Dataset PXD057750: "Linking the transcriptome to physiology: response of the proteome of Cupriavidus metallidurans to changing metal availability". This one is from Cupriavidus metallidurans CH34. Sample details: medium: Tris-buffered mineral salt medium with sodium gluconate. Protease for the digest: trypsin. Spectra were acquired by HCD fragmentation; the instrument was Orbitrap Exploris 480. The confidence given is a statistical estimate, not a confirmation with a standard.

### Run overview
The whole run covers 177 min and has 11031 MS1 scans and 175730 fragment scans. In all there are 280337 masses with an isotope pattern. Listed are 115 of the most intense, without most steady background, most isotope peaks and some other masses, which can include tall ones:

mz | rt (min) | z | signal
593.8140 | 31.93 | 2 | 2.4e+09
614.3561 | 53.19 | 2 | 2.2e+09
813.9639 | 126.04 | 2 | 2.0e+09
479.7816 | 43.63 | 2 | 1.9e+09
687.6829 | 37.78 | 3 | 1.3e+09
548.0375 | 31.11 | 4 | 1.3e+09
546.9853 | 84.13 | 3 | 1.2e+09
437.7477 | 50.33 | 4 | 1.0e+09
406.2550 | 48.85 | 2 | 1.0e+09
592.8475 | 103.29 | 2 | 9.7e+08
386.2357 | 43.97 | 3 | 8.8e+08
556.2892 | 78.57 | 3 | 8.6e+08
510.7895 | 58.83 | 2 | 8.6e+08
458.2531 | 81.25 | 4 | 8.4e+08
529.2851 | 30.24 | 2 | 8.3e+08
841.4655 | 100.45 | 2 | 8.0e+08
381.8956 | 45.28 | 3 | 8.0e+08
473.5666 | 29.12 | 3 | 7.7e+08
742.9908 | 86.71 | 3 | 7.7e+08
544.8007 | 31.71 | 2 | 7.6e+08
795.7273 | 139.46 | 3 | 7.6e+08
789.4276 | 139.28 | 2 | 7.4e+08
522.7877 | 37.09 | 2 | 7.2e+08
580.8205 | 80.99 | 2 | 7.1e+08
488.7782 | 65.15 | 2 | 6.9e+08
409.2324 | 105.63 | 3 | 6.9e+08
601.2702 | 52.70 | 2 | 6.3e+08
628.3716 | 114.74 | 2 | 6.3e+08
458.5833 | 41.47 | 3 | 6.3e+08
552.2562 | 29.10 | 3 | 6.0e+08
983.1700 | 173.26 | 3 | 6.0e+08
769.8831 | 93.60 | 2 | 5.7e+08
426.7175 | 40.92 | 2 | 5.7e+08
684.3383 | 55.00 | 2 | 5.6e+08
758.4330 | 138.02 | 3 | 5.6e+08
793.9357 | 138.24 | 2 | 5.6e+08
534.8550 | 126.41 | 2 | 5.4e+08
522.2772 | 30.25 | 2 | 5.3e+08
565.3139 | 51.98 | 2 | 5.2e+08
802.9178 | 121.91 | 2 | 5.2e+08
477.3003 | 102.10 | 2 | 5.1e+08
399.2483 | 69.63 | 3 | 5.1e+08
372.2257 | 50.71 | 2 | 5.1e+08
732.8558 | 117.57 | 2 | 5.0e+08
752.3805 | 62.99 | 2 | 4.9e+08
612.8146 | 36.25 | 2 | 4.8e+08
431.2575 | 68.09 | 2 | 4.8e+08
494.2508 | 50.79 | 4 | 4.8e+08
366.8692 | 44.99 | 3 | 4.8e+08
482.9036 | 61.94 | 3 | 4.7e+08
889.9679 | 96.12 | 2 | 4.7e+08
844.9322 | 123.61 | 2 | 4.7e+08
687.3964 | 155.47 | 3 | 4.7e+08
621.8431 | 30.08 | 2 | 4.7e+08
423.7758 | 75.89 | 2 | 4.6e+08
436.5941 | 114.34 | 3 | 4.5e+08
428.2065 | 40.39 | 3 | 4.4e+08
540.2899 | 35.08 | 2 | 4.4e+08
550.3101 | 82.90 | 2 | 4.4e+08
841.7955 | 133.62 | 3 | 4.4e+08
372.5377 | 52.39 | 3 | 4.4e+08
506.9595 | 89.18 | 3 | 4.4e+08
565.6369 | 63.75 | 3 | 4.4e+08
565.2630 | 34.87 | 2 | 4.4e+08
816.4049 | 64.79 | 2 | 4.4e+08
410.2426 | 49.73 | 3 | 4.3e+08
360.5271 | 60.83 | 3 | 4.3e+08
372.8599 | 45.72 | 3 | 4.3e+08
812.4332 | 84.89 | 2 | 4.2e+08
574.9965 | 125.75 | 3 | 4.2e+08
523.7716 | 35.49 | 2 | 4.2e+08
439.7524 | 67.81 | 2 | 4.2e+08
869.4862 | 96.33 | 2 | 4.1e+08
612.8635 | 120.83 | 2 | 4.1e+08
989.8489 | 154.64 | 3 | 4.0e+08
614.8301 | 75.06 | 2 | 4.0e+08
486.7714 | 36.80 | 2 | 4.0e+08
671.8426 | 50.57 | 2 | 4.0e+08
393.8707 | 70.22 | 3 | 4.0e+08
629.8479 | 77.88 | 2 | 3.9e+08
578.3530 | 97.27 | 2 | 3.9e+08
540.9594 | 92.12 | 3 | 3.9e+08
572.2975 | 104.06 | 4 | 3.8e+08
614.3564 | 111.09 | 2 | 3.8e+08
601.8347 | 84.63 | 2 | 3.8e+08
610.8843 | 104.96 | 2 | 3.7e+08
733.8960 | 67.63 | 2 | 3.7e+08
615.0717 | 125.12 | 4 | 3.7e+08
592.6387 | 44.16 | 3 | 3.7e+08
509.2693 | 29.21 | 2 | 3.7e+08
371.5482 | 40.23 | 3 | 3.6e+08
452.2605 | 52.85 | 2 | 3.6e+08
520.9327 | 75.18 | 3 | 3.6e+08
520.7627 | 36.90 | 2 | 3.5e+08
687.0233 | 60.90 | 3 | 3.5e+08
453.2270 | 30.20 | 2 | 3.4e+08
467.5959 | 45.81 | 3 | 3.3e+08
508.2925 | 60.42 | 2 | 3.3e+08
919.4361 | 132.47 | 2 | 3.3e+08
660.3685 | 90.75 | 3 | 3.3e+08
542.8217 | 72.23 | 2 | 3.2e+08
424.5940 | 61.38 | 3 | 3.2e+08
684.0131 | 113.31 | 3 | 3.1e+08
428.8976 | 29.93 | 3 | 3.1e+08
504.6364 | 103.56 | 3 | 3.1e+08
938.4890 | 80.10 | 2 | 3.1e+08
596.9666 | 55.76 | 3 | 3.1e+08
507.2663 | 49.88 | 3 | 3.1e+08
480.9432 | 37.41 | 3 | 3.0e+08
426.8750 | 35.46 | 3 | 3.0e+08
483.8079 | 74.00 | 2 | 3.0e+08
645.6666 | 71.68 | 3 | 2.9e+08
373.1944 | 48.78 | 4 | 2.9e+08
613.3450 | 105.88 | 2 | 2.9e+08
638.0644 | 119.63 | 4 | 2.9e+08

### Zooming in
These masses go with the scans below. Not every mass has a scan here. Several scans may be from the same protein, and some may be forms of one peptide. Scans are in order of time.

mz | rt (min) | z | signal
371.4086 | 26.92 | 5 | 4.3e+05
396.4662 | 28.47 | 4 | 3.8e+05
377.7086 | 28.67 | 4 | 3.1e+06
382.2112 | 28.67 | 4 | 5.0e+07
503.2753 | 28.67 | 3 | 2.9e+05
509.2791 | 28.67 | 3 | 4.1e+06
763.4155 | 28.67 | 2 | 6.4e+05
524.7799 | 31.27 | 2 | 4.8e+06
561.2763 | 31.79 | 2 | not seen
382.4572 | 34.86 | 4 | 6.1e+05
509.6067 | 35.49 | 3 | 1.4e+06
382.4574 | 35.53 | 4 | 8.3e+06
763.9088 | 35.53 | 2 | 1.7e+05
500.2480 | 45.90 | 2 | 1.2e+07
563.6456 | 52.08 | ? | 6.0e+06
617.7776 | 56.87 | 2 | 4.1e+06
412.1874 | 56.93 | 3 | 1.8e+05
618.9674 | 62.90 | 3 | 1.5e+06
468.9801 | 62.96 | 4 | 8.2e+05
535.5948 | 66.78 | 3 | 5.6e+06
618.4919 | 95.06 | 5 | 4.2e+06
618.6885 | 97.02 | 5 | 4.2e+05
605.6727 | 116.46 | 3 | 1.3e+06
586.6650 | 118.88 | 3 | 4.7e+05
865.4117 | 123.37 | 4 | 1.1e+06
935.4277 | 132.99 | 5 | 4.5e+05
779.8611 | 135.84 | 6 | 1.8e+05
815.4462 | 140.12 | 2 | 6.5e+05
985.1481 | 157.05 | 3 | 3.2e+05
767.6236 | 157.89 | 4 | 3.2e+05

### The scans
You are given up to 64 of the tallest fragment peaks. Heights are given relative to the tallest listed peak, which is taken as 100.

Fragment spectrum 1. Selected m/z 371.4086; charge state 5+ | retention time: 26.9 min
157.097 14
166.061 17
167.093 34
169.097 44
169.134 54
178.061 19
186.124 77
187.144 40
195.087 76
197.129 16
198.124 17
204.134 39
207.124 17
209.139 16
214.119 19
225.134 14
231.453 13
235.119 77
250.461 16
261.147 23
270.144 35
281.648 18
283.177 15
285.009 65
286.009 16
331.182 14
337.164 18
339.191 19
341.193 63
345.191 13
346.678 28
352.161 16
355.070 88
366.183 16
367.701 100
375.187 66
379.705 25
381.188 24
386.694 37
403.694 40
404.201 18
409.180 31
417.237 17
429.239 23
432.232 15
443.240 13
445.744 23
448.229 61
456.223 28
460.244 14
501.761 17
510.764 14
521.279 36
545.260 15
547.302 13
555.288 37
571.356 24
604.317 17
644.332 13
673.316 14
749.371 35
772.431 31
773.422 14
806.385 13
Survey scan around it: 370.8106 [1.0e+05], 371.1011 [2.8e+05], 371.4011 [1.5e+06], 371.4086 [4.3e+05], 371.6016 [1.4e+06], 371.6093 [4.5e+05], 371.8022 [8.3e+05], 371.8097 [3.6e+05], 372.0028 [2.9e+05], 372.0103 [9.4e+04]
Interpretation: VGVNHHQIPVNSPKAAK[+57.0215]
Conf.: doubtful
Other candidates: VGVNHHQIPVNSPK[+57.0215]AAK (doubtful)
Positional isomers that this scan does not fully resolve.
Fragment annotation, taking the likeliest candidate: 204.134: y1, 571.356: y5, 772.431: y7, 157.097: b2, 644.332: b6, 386.694: b7++, 443.240: b8++, 186.124: y1-H2O

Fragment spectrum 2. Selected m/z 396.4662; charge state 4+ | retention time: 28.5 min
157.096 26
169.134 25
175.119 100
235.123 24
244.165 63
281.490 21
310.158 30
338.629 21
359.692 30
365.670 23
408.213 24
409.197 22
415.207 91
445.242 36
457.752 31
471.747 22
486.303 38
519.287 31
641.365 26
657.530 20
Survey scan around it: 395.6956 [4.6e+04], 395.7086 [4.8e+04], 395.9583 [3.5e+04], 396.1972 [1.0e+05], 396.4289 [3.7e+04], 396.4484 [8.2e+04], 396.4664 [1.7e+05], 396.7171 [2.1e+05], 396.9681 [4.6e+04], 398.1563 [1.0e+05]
Interpretation: VGVNHH[+57.0215]QIPVNSPK
Conf.: doubtful
Other candidates: VGVNH[+57.0215]HQIPVNSPK (doubtful)
Positional isomers that this scan does not fully resolve.
Fragment annotation, taking the likeliest candidate: 244.165: y2, 445.242: y4, 641.365: y6, 157.096: b2, 415.207: b7++, 471.747: b8++

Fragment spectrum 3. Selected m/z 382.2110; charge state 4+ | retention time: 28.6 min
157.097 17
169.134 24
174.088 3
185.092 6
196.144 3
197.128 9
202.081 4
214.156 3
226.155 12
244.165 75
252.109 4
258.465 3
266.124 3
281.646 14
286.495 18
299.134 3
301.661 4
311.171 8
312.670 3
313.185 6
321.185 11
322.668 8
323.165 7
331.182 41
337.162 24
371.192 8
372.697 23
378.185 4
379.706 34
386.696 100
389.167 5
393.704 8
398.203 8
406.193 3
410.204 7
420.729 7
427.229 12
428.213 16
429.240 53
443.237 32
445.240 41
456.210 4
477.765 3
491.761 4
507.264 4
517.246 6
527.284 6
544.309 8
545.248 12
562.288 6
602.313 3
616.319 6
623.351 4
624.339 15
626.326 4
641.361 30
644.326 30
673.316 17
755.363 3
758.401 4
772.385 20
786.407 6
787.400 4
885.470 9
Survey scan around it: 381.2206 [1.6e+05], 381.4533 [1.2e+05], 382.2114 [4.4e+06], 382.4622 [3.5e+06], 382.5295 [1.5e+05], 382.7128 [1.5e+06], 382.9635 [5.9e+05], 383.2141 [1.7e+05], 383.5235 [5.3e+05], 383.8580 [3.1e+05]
Interpretation: VGVNHHQIPVNSPK
Conf.: confident
Other candidates: none found
Fragment annotation: 244.165: y2, 445.240: y4, 544.309: y5, 641.361: y6, 321.185: y6++, 157.097: b2, 507.264: b5, 644.326: b6, 322.668: b6++, 772.385: b7, 386.696: b7++, 885.470: b8, 443.237: b8++, 491.761: b9++, 226.155: y2-H2O, 313.185: y3-H2O, 427.229: y4-H2O, 428.213: y4-NH3, 527.284: y5-NH3, 623.351: y6-H2O, 624.339: y6-NH3, 312.670: y6-NH3++, 755.363: b7-NH3, 378.185: b7-NH3++, 169.134: internal PV-CO, 174.088: internal NS-CO, 185.092: internal SP, 197.128: internal PV, 202.081: internal NS, 252.109: internal NH, 266.124: internal HQ, 299.134: internal NSP, 311.171: internal PVN, 389.167: internal NHH, 398.203: internal PVNS

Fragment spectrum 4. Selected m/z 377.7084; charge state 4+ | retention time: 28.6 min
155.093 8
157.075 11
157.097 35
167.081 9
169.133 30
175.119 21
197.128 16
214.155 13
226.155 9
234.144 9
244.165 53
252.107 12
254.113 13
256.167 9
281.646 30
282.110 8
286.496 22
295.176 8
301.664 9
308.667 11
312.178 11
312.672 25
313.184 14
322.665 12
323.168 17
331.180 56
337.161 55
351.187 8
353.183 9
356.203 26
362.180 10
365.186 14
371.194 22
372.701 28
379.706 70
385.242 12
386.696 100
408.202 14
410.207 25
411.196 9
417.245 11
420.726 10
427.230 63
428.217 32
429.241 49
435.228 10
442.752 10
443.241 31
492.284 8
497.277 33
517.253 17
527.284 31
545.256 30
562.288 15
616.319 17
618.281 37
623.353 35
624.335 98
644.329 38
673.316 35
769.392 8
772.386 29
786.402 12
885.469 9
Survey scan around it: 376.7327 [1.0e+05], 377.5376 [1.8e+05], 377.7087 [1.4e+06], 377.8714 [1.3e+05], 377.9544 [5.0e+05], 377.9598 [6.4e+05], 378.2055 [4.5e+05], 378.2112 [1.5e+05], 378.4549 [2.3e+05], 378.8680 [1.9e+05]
Relative to scan 3, the neutral mass is about 18.01 Da lighter. Recurring here: that scan's b2, b6, b6++, b7, b7++, b8, b8++ and y2. Moved by the same mass, divided by the ion's charge: scan 3's y4 to 427.230, y6 to 623.353, y6++ to 312.178.
Interpretation: VGVNHHQIPVNS[-18.0106]PK
Conf.: fairly confident
Other candidates: none found
Fragment annotation: 244.165: y2, 313.184: y3, 427.230: y4, 623.353: y6, 312.178: y6++, 157.097: b2, 256.167: b3, 644.329: b6, 322.665: b6++, 772.386: b7, 386.696: b7++, 885.469: b8, 443.241: b8++, 226.155: y2-H2O, 295.176: y3-H2O, 410.207: y4-NH3, 492.284: y9-H2O++, 353.183: b4-NH3, 408.202: internal GVNH

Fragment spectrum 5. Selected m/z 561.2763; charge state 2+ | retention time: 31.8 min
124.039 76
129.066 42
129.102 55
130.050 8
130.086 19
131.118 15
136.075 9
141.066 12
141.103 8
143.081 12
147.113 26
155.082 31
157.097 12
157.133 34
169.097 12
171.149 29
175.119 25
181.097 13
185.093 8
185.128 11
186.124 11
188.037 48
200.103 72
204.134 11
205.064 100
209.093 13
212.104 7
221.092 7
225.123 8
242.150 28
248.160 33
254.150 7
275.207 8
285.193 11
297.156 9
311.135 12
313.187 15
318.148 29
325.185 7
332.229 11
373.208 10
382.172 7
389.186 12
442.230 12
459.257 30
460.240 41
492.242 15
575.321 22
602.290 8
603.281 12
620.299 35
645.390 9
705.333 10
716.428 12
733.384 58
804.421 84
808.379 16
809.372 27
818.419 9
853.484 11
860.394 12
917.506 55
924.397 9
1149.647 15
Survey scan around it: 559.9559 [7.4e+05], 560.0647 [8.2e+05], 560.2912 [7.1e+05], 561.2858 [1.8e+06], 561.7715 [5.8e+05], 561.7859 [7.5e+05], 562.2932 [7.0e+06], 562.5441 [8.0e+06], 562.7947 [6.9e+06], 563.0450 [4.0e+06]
Interpretation: GAAIGYEPN[+0.9840]TK
Conf.: fairly confident
Other candidates: none found
Fragment annotation: 147.113: y1, 248.160: y2, 460.240: y4, 809.372: y7, 129.066: b2, 200.103: b3, 313.187: b4, 129.102: y1-H2O, 130.086: y1-NH3, 442.230: y4-H2O, 285.193: a4, 242.150: internal AIG, 136.075: imm. Y

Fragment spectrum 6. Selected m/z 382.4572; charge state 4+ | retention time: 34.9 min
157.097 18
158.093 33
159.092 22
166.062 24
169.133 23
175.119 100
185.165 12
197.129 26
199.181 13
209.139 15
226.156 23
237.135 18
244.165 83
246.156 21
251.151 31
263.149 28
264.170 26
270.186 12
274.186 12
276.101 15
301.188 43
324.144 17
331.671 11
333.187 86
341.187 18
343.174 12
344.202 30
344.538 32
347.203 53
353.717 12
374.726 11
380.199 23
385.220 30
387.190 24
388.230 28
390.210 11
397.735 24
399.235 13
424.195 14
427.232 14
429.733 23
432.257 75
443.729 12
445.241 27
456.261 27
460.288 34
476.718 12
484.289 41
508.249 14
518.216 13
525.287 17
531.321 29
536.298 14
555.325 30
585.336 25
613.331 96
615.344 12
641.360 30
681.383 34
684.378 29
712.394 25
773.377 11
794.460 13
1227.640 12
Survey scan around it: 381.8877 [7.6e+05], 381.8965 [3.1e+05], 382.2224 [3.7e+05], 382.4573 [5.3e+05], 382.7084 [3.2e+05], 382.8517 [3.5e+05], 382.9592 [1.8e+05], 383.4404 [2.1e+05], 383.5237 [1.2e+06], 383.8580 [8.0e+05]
Compared with scan 3, the neutral mass is about 0.98 Da heavier. Shared peaks include that scan's b2, y2, y4 and y6. Moved by the same mass, divided by the ion's charge: scan 3's b5 to 508.249, b7++ to 387.190, b8++ to 443.729.
Interpretation: VGVN[+0.9840]HHQIPVNSPK
Conf.: leaning
Other candidates: none found
Fragment annotation: 244.165: y2, 445.241: y4, 641.360: y6, 157.097: b2, 508.249: b5, 387.190: b7++, 443.729: b8++, 226.156: y2-H2O, 427.232: y4-H2O

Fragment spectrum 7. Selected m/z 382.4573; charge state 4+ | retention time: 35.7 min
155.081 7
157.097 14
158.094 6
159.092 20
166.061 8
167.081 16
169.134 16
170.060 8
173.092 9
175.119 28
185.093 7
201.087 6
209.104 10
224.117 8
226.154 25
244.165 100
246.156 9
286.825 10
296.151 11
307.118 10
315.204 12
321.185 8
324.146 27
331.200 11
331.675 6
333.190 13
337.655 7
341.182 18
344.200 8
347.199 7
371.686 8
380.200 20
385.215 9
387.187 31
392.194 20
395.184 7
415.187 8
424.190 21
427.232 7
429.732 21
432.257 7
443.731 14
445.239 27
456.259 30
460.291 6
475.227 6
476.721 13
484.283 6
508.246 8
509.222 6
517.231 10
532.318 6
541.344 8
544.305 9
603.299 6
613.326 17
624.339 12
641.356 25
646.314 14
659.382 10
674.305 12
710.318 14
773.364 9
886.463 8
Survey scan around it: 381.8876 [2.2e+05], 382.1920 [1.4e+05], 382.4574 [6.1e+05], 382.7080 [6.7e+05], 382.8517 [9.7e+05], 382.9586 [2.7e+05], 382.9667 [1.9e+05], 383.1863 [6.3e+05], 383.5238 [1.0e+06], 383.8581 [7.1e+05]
Against scan 3, the neutral mass is about 0.99 Da heavier. Shared peaks include scan 3's b2, y2, y4, y5, y6 and y6++. Moved by the same mass, divided by the ion's charge: scan 3's b5 to 508.246, b7 to 773.364, b7++ to 387.187, b8 to 886.463, b8++ to 443.731.
Interpretation: VGVN[+0.9840]HHQIPVNSPK
Conf.: fairly confident
Other candidates: VGVNHHQ[+0.9840]IPVNSPK (doubtful)
Positional isomers that this scan does not fully resolve.
Fragment annotation, taking the likeliest candidate: 244.165: y2, 331.200: y3, 445.239: y4, 544.305: y5, 641.356: y6, 321.185: y6++, 157.097: b2, 508.246: b5, 773.364: b7, 387.187: b7++, 886.463: b8, 443.731: b8++, 296.151: b8+++, 226.154: y2-H2O, 427.232: y4-H2O, 624.339: y6-NH3

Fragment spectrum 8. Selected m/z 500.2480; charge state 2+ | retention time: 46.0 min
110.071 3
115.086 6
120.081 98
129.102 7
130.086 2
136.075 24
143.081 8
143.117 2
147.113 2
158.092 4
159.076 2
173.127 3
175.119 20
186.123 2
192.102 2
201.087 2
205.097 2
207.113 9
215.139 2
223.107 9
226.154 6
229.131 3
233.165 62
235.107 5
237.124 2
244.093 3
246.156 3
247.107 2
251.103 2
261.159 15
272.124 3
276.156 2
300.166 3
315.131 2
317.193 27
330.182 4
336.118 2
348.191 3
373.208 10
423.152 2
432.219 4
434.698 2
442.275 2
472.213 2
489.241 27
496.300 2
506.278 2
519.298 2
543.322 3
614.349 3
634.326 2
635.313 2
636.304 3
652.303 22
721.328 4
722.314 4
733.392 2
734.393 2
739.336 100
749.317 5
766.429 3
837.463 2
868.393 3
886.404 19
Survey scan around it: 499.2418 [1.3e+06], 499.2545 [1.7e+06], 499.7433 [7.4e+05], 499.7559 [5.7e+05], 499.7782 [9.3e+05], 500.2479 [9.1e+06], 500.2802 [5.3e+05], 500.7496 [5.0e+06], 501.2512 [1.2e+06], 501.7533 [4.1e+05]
Interpretation: LFSYGDAAR
Conf.: confident
Other candidates: none found
Fragment annotation: 175.119: y1, 246.156: y2, 317.193: y3, 432.219: y4, 489.241: y5, 652.303: y6, 739.336: y7, 886.404: y8, 261.159: b2, 348.191: b3, 158.092: y1-NH3, 229.131: y2-NH3, 300.166: y3-NH3, 472.213: y5-NH3, 721.328: y7-H2O, 722.314: y7-NH3, 868.393: y8-H2O, 434.698: y8-H2O++, 330.182: b3-H2O, 233.165: a2, 115.086: internal AA-CO, 143.081: internal AA, 207.113: internal FS-CO, 223.107: internal SY-CO, 235.107: internal FS, 244.093: internal GDA, 251.103: internal SY, 315.131: internal GDAA, 336.118: internal YGD, 423.152: internal SYGD, 120.081: imm. F, 136.075: imm. Y

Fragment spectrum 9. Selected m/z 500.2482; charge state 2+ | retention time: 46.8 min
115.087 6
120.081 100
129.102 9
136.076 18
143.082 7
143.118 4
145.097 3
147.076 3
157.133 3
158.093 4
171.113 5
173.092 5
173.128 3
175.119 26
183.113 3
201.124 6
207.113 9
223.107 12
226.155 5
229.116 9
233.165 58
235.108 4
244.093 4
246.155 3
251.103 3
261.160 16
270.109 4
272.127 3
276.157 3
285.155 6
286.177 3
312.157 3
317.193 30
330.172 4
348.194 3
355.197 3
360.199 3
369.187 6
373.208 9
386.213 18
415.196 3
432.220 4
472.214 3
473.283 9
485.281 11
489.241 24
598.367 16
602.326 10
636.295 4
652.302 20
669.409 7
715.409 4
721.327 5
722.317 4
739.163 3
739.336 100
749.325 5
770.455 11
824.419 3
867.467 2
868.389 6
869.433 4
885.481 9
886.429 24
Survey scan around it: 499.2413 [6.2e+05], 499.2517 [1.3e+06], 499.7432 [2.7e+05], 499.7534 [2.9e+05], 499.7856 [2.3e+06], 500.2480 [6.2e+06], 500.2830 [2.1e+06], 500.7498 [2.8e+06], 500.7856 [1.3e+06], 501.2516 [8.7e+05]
Same precursor as scan 8. Shared peaks include that scan's b3, y1, y2, y3, y4, y5, y6 and y7.
Interpretation: LFSYGDAAR
Conf.: confident
Other candidates: none found
Fragment annotation: 175.119: y1, 246.155: y2, 317.193: y3, 432.220: y4, 489.241: y5, 652.302: y6, 739.336: y7, 261.160: b2, 348.194: b3, 158.093: y1-NH3, 415.196: y4-NH3, 472.214: y5-NH3, 721.327: y7-H2O, 722.317: y7-NH3, 868.389: y8-H2O, 233.165: a2, 115.087: internal AA-CO, 143.082: internal AA, 207.113: internal FS-CO, 223.107: internal SY-CO, 235.108: internal FS, 244.093: internal GDA, 251.103: internal SY, 120.081: imm. F, 136.076: imm. Y
Another precursor seems to contribute: IDTALVPNR (2+), giving 229.116: b2, 386.213: y3, 485.281: y4, 598.367: y5, 669.409: y6, 770.455: y7, 885.481: y8

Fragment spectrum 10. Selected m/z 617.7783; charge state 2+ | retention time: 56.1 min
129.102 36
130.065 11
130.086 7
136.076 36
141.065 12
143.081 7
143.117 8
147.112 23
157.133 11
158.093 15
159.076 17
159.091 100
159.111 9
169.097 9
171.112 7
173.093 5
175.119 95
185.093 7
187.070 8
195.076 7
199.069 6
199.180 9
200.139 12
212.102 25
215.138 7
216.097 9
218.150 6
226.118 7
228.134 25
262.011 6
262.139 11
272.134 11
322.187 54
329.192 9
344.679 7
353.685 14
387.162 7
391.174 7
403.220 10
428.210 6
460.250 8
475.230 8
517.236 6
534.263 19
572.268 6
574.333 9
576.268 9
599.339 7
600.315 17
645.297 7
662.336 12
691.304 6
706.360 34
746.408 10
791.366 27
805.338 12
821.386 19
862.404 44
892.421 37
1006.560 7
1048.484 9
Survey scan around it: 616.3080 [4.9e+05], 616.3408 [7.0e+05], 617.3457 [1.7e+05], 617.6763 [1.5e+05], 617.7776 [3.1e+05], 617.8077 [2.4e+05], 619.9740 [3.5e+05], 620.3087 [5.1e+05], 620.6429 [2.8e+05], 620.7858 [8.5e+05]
Interpretation: GEWAEQPDFR
Conf.: confident
Other candidates: none found
Fragment annotation: 175.119: y1, 322.187: y2, 534.263: y4, 791.366: y6, 862.404: y7, 1048.484: y8, 187.070: b2, 158.093: y1-NH3, 517.236: y4-NH3, 645.297: y5-NH3, 159.076: a2, 226.118: internal QP, 387.162: internal EWA, 159.091: imm. W

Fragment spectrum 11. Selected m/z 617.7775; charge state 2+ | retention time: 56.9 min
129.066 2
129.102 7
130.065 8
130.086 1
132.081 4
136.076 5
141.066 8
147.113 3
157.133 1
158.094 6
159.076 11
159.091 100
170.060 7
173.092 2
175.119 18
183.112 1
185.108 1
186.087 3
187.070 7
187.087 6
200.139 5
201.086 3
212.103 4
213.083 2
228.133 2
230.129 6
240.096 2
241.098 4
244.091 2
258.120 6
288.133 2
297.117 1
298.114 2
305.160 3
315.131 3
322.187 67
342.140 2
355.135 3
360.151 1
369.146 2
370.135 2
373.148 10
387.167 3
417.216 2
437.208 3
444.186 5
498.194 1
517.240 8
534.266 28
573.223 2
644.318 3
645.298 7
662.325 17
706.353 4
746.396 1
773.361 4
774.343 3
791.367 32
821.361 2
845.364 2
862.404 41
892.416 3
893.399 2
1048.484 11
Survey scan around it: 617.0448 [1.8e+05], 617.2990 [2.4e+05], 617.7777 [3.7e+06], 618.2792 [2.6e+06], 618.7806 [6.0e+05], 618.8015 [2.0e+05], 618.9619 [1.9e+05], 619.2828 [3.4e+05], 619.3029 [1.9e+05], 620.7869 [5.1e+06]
Same precursor as scan 10. The peaks in common include scan 10's b2, y1, y2, y4, y6, y7 and y8.
Interpretation: GEWAEQPDFR
Conf.: confident
Other candidates: none found
Fragment annotation: 175.119: y1, 322.187: y2, 534.266: y4, 662.325: y5, 791.367: y6, 862.404: y7, 1048.484: y8, 187.070: b2, 373.148: b3, 444.186: b4, 158.094: y1-NH3, 305.160: y2-NH3, 517.240: y4-NH3, 644.318: y5-H2O, 645.298: y5-NH3, 773.361: y6-H2O, 774.343: y6-NH3, 159.076: a2, 173.092: internal AE-CO, 201.086: internal AE, 387.167: internal EWA, 159.091: imm. W

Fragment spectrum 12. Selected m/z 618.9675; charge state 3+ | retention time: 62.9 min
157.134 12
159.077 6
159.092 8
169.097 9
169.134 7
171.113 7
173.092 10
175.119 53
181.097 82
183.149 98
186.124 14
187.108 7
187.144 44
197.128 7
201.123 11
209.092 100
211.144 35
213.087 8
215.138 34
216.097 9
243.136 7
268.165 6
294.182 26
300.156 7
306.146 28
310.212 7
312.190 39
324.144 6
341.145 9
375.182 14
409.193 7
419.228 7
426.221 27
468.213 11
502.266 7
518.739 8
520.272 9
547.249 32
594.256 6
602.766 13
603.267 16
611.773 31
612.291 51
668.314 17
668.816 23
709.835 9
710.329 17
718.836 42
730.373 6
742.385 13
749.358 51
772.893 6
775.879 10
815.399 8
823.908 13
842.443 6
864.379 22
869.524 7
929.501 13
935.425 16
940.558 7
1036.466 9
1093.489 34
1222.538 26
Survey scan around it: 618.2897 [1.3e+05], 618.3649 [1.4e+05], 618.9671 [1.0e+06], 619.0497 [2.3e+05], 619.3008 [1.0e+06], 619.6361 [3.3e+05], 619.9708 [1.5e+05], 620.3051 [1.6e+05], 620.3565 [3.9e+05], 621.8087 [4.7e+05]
Interpretation: [-18.0106]-EPPLTLEGTADHWNHR
Conf.: leaning
Other candidates: none found
Fragment annotation: 175.119: y1, 426.221: y3, 612.291: y4, 749.358: y5, 375.182: y5++, 864.379: y6, 935.425: y7, 468.213: y7++, 1036.466: y8, 518.739: y8++, 1093.489: y9, 547.249: y9++, 1222.538: y10, 611.773: y10++, 668.314: y11++, 718.836: y12++, 823.908: y14++, 209.092: b2, 306.146: b3, 419.228: b4, 520.272: b5, 409.193: y3-NH3, 602.766: y10-H2O++, 709.835: y12-H2O++, 710.329: y12-NH3++, 815.399: y14-NH3++, 502.266: b5-H2O, 181.097: a2, 159.077: internal GT, 173.092: internal TA, 183.149: internal PL-CO, 187.144: internal LT-CO, 197.128: internal LT-H2O, 211.144: internal PL, 215.138: internal LT, 243.136: internal LE, 294.182: internal PLT-H2O, 300.156: internal LEG, 312.190: internal PLT, 324.144: internal HW, 159.092: imm. W, 603.267: y10-H2O++ isotope, 668.816: y11++ isotope

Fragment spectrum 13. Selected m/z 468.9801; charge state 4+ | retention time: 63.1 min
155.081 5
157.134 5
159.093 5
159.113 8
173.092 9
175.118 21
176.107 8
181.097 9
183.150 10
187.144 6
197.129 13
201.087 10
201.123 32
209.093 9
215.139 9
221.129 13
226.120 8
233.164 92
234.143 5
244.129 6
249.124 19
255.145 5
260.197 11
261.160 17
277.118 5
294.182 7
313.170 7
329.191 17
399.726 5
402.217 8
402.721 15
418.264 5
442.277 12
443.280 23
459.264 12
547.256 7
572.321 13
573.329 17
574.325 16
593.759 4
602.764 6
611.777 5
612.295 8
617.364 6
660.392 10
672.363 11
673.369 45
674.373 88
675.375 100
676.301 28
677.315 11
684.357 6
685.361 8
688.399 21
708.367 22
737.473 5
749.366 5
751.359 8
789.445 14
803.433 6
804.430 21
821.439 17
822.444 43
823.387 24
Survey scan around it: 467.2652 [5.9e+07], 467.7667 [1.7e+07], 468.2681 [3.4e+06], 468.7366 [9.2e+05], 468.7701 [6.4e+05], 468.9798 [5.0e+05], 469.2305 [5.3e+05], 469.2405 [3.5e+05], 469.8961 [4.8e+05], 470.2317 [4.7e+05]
Interpretation: EPPLTLEGTADHWNHR
Conf.: fairly confident
Other candidates: none found
Fragment annotation: 175.118: y1, 612.295: y4, 749.366: y5, 547.256: y9++, 611.777: y10++, 602.764: y10-H2O++, 209.093: b2-H2O, 159.093: imm. W

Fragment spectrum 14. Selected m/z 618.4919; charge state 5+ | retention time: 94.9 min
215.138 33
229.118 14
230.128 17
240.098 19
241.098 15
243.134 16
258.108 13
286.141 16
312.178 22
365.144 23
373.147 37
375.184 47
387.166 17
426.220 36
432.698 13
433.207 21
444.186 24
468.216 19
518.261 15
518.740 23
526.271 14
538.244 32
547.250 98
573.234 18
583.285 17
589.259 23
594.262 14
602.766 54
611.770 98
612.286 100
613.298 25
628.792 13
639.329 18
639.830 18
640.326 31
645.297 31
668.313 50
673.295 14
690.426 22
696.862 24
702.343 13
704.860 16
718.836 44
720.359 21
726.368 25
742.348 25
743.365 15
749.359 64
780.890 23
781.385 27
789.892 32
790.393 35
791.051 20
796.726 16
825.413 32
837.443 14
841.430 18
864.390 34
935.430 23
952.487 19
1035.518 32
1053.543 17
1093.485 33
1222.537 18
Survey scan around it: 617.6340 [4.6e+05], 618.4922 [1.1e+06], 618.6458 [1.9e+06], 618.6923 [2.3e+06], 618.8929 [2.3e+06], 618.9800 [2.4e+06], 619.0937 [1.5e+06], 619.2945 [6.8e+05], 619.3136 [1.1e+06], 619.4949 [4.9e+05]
Against scan 13, the neutral mass is about 1215.53 Da heavier. The peaks in common include that scan's y5, y9++ and y10++.
Interpretation: GEWAEQPDFREPPLTLEGTADHWNHR
Conf.: confident
Other candidates: none found
Fragment annotation: 312.178: y2, 426.220: y3, 749.359: y5, 375.184: y5++, 864.390: y6, 432.698: y6++, 935.430: y7, 468.216: y7++, 518.740: y8++, 1093.485: y9, 547.250: y9++, 1222.537: y10, 611.770: y10++, 668.313: y11++, 718.836: y12++, 796.726: y20+++, 373.147: b3, 444.186: b4, 573.234: b5, 673.295: b11++, 538.244: y9-H2O++, 602.766: y10-H2O++, 215.138: internal LT, 240.098: internal EQ-H2O, 243.134: internal LE, 258.108: internal EQ, 387.166: internal EWA, 645.297: internal PDFRE, 742.348: internal PDFREP

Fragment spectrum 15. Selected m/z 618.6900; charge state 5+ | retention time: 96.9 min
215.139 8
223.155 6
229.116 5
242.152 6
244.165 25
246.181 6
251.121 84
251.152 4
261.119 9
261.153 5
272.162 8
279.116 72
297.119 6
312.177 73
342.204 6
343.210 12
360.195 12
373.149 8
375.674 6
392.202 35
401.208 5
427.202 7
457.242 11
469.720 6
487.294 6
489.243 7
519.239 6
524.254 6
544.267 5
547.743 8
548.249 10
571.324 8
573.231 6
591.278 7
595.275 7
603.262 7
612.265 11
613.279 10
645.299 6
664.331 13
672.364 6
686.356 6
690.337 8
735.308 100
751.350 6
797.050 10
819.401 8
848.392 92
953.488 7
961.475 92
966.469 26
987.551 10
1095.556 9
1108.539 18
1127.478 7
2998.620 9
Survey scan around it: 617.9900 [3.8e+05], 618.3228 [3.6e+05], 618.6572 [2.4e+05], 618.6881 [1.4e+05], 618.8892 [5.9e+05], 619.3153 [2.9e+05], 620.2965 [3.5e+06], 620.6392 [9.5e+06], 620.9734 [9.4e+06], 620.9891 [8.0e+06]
Compared with scan 14, the neutral mass is about 0.99 Da heavier. The peaks in common include that scan's b3, b5 and y2. Shifted by that mass, divided by the ion's charge: scan 14's y3 to 427.202, y5++ to 375.674, y8++ to 519.239, y9++ to 547.743, y10++ to 612.265.
Interpretation: GEWAEQPDFREPPLTLEGTADHWN[+0.9840]HR
Conf.: fairly confident
Other candidates: none found
Fragment annotation: 312.177: y2, 427.202: y3, 613.279: y4, 375.674: y5++, 519.239: y8++, 547.743: y9++, 612.265: y10++, 797.050: y20+++, 373.149: b3, 573.231: b5, 595.275: y4-H2O, 603.262: y10-H2O++, 548.249: y9++ isotope

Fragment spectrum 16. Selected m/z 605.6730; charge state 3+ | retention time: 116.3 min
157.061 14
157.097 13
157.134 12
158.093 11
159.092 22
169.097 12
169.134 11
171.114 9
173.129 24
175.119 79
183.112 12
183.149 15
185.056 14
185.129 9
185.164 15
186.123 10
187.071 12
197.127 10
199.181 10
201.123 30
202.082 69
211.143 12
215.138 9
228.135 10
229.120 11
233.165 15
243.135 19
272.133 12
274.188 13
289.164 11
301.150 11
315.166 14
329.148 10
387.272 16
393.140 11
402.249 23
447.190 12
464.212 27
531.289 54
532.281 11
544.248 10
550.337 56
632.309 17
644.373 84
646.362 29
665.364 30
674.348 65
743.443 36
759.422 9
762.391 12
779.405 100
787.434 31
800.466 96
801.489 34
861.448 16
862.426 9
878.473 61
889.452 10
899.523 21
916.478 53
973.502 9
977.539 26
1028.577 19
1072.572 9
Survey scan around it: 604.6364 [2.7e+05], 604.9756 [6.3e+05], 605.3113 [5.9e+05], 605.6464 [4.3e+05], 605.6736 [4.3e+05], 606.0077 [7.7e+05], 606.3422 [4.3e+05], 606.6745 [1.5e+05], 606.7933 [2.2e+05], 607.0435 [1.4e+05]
Interpretation: K[+57.0215]DYPLIEVGVLELNR
Conf.: leaning
Other candidates: [+57.0215]-KDYPLIEVGVLELNR (doubtful)
Positional isomers that this scan does not fully resolve.
Fragment annotation, taking the likeliest candidate: 175.119: y1, 289.164: y2, 402.249: y3, 531.289: y4, 644.373: y5, 743.443: y6, 800.466: y7, 899.523: y8, 1028.577: y9, 301.150: b2, 464.212: b3, 674.348: b5, 787.434: b6, 916.478: b7, 1072.572: b9, 158.093: y1-NH3, 272.133: y2-NH3, 447.190: b3-NH3, 544.248: b4-NH3, 157.097: internal VG, 183.149: internal PL-CO, 201.123: internal EV-CO, 211.143: internal PL, 215.138: internal IE-CO, 228.135: internal LN, 229.120: internal EV, 243.135: internal IE

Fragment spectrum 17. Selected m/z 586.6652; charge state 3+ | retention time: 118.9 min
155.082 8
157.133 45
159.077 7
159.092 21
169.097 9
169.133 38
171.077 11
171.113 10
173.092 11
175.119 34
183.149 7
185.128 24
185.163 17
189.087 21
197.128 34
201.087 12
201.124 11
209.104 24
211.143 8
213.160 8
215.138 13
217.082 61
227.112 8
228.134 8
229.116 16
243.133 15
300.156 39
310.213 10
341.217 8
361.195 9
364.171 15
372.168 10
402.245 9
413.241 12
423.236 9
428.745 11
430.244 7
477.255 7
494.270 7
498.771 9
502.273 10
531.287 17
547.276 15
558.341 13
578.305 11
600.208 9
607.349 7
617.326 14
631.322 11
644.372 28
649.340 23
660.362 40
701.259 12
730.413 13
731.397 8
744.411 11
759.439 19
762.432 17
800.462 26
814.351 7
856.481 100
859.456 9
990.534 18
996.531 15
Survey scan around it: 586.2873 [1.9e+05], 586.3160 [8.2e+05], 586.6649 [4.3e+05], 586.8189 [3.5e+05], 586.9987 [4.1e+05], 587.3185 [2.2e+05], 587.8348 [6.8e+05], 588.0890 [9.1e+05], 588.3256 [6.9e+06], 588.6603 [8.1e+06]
Interpretation: KDYPLIEVGVLELNR
Conf.: fairly confident
Other candidates: none found
Fragment annotation: 175.119: y1, 402.245: y3, 531.287: y4, 644.372: y5, 800.462: y7, 617.326: b5, 730.413: b6, 859.456: b7

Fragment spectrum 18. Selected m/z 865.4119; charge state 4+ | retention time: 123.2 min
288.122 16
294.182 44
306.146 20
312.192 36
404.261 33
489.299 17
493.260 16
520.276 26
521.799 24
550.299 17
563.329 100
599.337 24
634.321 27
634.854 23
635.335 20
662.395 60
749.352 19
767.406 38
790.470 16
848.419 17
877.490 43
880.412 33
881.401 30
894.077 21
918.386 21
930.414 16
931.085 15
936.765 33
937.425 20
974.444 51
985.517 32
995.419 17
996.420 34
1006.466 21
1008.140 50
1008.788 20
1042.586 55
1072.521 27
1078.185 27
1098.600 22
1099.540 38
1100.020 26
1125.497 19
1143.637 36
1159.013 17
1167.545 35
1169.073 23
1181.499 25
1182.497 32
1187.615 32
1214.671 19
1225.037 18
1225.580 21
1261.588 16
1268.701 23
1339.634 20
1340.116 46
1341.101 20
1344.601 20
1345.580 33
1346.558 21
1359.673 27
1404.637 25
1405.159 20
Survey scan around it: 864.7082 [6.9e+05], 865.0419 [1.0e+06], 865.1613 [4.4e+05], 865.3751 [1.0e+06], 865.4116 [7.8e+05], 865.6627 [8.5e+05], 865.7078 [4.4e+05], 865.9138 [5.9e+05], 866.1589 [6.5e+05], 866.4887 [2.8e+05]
Interpretation: EPPLTLEGTADHWNHREDGDYFSQVGALFR isolated at M+1
Conf.: fairly confident
Other candidates: none found
Fragment annotation: 563.329: y5, 662.395: y6, 790.470: y7, 877.490: y8, 1187.615: y10, 1359.673: y12, 880.412: y15++, 1167.545: y19++, 1225.037: y20++, 1339.634: y23++, 1261.588: b12, 1159.013: y19-NH3++, 306.146: b3-H2O, 520.276: b5-H2O, 294.182: internal PLT-H2O, 312.192: internal PLT

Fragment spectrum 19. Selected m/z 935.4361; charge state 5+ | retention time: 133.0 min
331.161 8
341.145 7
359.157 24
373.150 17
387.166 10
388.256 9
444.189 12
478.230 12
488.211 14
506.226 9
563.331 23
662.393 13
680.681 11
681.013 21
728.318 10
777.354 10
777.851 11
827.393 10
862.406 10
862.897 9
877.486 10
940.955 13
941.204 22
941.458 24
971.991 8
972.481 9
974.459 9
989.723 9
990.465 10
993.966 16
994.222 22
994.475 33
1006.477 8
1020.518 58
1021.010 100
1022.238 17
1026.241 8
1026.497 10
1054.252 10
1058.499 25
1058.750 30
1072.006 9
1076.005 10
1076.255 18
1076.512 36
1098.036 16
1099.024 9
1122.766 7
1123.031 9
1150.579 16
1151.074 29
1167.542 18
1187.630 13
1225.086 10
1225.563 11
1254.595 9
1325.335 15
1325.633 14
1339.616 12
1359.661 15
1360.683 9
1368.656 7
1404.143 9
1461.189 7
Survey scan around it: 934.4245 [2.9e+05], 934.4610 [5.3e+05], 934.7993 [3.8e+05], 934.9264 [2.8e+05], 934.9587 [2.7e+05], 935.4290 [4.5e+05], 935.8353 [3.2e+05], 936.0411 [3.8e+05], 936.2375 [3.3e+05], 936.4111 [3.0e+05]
Relative to scan 14, the neutral mass is about 1584.72 Da heavier. The peaks in common include scan 14's b3 and b4. Shifted by that mass, divided by the ion's charge: scan 14's y5++ to 1167.542 (y19++ here), y9++ to 1339.616 (y23++ here), y10++ to 1404.143 (y24++ here).
Interpretation: GEWAEQPDFREPPLTLEGTADHWNHREDGDYFSQVGALFR
Conf.: fairly confident
Other candidates: none found
Fragment annotation: 563.331: y5, 662.393: y6, 877.486: y8, 1187.630: y10, 1359.661: y12, 1099.024: y18++, 1167.542: y19++, 1339.616: y23++, 1404.143: y24++, 373.150: b3, 444.189: b4

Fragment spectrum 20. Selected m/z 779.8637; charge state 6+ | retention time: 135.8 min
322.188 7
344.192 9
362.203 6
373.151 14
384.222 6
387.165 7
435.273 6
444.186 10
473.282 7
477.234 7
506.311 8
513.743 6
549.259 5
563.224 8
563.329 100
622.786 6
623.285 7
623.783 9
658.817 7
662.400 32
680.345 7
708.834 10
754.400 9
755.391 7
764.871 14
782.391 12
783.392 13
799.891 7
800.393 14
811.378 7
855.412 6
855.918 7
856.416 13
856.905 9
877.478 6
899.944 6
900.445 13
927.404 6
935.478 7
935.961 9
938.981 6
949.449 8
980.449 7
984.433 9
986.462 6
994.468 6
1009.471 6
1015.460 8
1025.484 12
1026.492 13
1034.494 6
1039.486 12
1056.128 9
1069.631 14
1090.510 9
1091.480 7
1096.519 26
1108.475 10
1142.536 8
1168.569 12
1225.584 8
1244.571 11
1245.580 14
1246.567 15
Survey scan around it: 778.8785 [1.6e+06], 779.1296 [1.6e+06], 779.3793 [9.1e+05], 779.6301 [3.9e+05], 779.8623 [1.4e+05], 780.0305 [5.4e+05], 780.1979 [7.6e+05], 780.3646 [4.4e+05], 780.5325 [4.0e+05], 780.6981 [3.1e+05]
Interpretation: GEWAEQPDFREPPLTLEGTADHWNHREDGDYFSQVGALFR isolated at M+1
Conf.: tentative
Other candidates: GEWAEQPDFREPPLTLEGTADHWN[+0.9840]HREDGDYFSQVGALFR (doubtful)
The 1 Da shift has two readings: isotope or deamidation.
Fragment annotation, taking the likeliest candidate: 322.188: y2, 435.273: y3, 506.311: y4, 563.329: y5, 662.400: y6, 877.478: y8, 680.345: y12++, 373.151: b3, 444.186: b4, 1090.510: y18-NH3++, 387.165: internal EWA

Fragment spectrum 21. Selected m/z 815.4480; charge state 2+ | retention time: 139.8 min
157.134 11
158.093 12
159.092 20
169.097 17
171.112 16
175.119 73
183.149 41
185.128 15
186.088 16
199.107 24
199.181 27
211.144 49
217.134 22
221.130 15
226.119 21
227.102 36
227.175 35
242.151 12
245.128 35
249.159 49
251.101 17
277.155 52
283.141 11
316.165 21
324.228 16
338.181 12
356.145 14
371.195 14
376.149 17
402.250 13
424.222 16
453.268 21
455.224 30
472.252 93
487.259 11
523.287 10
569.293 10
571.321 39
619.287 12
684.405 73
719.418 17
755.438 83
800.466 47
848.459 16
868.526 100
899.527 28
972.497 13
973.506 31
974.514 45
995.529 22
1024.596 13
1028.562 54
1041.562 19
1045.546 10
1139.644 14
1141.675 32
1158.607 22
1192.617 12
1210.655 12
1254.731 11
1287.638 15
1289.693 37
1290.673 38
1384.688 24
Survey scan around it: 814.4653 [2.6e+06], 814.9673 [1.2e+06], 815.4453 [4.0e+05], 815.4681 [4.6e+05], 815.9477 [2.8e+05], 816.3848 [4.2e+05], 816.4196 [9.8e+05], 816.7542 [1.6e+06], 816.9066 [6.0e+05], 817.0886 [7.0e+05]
Compared with scan 17, the neutral mass is about 128.09 Da lighter. The peaks in common include that scan's y1, y3 and y7.
Interpretation: DYPLIEVGVLELNR
Conf.: confident
Other candidates: none found
Fragment annotation: 175.119: y1, 402.250: y3, 800.466: y7, 899.527: y8, 1028.562: y9, 1141.675: y10, 571.321: y10++, 1254.731: y11, 376.149: b3, 158.093: y1-NH3, 1210.655: b11-H2O, 251.101: a2, 324.228: internal PLI, 453.268: internal PLIE
Another precursor seems to contribute: IYFPEETTANAADGVLALVPAER (3+), giving 277.155: b2, 424.222: b3, 472.252: y4, 684.405: y6, 755.438: y7, 868.526: y8, 1139.644: y11

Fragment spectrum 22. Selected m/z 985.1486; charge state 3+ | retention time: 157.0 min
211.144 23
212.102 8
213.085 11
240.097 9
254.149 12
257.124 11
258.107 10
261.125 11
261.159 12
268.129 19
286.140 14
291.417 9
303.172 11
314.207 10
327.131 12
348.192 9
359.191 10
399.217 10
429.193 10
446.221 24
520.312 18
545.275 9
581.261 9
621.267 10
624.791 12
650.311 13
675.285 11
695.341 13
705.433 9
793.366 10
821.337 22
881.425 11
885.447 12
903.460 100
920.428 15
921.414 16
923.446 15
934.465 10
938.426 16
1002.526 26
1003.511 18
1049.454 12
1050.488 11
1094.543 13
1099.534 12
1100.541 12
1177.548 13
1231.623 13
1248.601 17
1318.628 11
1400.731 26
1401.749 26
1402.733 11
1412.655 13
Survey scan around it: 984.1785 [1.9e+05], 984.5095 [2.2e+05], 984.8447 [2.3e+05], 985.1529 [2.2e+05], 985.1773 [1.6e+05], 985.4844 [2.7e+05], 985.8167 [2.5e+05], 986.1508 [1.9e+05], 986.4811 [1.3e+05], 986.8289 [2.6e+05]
Interpretation: PDNFFAEVEQASFAPSTIVPGVGFSPDK
Conf.: fairly confident
Other candidates: none found
Fragment annotation: 359.191: y3, 446.221: y4, 650.311: y6, 903.460: y9, 1002.526: y10, 1400.731: y14, 213.085: b2, 327.131: b3, 621.267: b5, 821.337: b7, 920.428: b8, 1049.454: b9, 429.193: y4-NH3, 885.447: y9-H2O, 1231.623: y24-H2O++, 675.285: b6-NH3, 240.097: internal EQ-H2O, 254.149: internal VPG, 258.107: internal EQ, 268.129: internal PST-H2O, 286.140: internal PST, 314.207: internal TIV

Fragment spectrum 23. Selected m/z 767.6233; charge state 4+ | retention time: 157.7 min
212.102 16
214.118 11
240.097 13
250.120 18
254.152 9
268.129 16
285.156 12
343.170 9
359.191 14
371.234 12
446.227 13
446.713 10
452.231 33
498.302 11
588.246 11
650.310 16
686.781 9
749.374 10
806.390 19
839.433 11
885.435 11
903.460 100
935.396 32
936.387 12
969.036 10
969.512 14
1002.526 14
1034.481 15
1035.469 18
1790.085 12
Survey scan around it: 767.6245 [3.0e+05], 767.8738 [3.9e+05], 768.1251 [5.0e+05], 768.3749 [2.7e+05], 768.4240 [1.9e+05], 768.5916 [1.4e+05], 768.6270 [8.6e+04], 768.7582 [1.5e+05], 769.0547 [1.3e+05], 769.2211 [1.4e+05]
Relative to scan 22, this peptide measures about 114.04 Da heavier. Recurring here: scan 22's y3, y4, y6, y9 and y10. Shifted by that mass: that scan's b7 to 935.396 (b8 here).
Interpretation: NPDNFFAEVEQASFAPSTIVPGVGFSPDK
Conf.: fairly confident
Other candidates: none found
Fragment annotation: 359.191: y3, 446.227: y4, 650.310: y6, 749.374: y7, 806.390: y8, 903.460: y9, 452.231: y9++, 1002.526: y10, 212.102: b2, 588.246: b5, 935.396: b8, 885.435: y9-H2O, 214.118: internal GVG

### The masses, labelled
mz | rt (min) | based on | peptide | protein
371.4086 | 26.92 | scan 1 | VGVNHHQIPVNSPKAAK[+57.0215] (only a guess) | katA, if the peptide is right
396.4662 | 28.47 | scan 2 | VGVNHH[+57.0215]QIPVNSPK (only a guess) | katA, if the peptide is right
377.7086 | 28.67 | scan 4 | VGVNHHQIPVNS[-18.0106]PK | katA
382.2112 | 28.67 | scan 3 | VGVNHHQIPVNSPK | katA
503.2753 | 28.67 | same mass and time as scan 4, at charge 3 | VGVNHHQIPVNS[-18.0106]PK | katA
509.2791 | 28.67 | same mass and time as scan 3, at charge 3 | VGVNHHQIPVNSPK | katA
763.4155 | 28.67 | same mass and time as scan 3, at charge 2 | VGVNHHQIPVNSPK | katA
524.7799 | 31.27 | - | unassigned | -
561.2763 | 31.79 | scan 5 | GAAIGYEPN[+0.9840]TK | katA
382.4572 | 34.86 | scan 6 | VGVN[+0.9840]HHQIPVNSPK (uncertain) | katA, if the peptide is right
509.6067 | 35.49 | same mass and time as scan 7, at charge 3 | VGVN[+0.9840]HHQIPVNSPK (site uncertain) | katA
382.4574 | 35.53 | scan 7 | VGVN[+0.9840]HHQIPVNSPK (site uncertain) | katA
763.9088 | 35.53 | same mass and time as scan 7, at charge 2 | VGVN[+0.9840]HHQIPVNSPK (site uncertain) | katA
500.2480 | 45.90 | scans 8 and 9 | LFSYGDAAR | katA
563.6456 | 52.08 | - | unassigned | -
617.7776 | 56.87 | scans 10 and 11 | GEWAEQPDFR | katA
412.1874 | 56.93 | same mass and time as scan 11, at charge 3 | GEWAEQPDFR | katA
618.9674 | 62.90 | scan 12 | [-18.0106]-EPPLTLEGTADHWNHR (uncertain) | katA, if the peptide is right
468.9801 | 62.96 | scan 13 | EPPLTLEGTADHWNHR | katA
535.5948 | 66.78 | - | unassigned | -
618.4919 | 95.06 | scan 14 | GEWAEQPDFREPPLTLEGTADHWNHR | katA
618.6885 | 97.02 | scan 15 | GEWAEQPDFREPPLTLEGTADHWN[+0.9840]HR | katA
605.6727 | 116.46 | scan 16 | K[+57.0215]DYPLIEVGVLELNR (site uncertain) | katA
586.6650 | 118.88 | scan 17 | KDYPLIEVGVLELNR | katA
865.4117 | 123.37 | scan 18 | EPPLTLEGTADHWNHREDGDYFSQVGALFR isolated at M+1 | katA
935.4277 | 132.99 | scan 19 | GEWAEQPDFREPPLTLEGTADHWNHREDGDYFSQVGALFR | katA
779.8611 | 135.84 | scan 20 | GEWAEQPDFREPPLTLEGTADHWNHREDGDYFSQVGALFR isolated at M+1 (only a guess) | katA, if the peptide is right
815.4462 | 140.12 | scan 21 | DYPLIEVGVLELNR | katA
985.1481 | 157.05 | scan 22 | PDNFFAEVEQASFAPSTIVPGVGFSPDK | katA
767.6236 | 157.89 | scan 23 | NPDNFFAEVEQASFAPSTIVPGVGFSPDK | katA

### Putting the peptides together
- Scans 3, 4, 5, 7, 8, 9, 10, 11, 13, 14, 15, 16, 17, 18, 19, 21, 22 and 23: 12 peptides of catalase (katA, Q1LBL8). These scans cover residues 283-326, 332-340, 343-356 and 377-427 of its 481 residues. Scans 1, 2, 6, 12 and 20 may belong here too.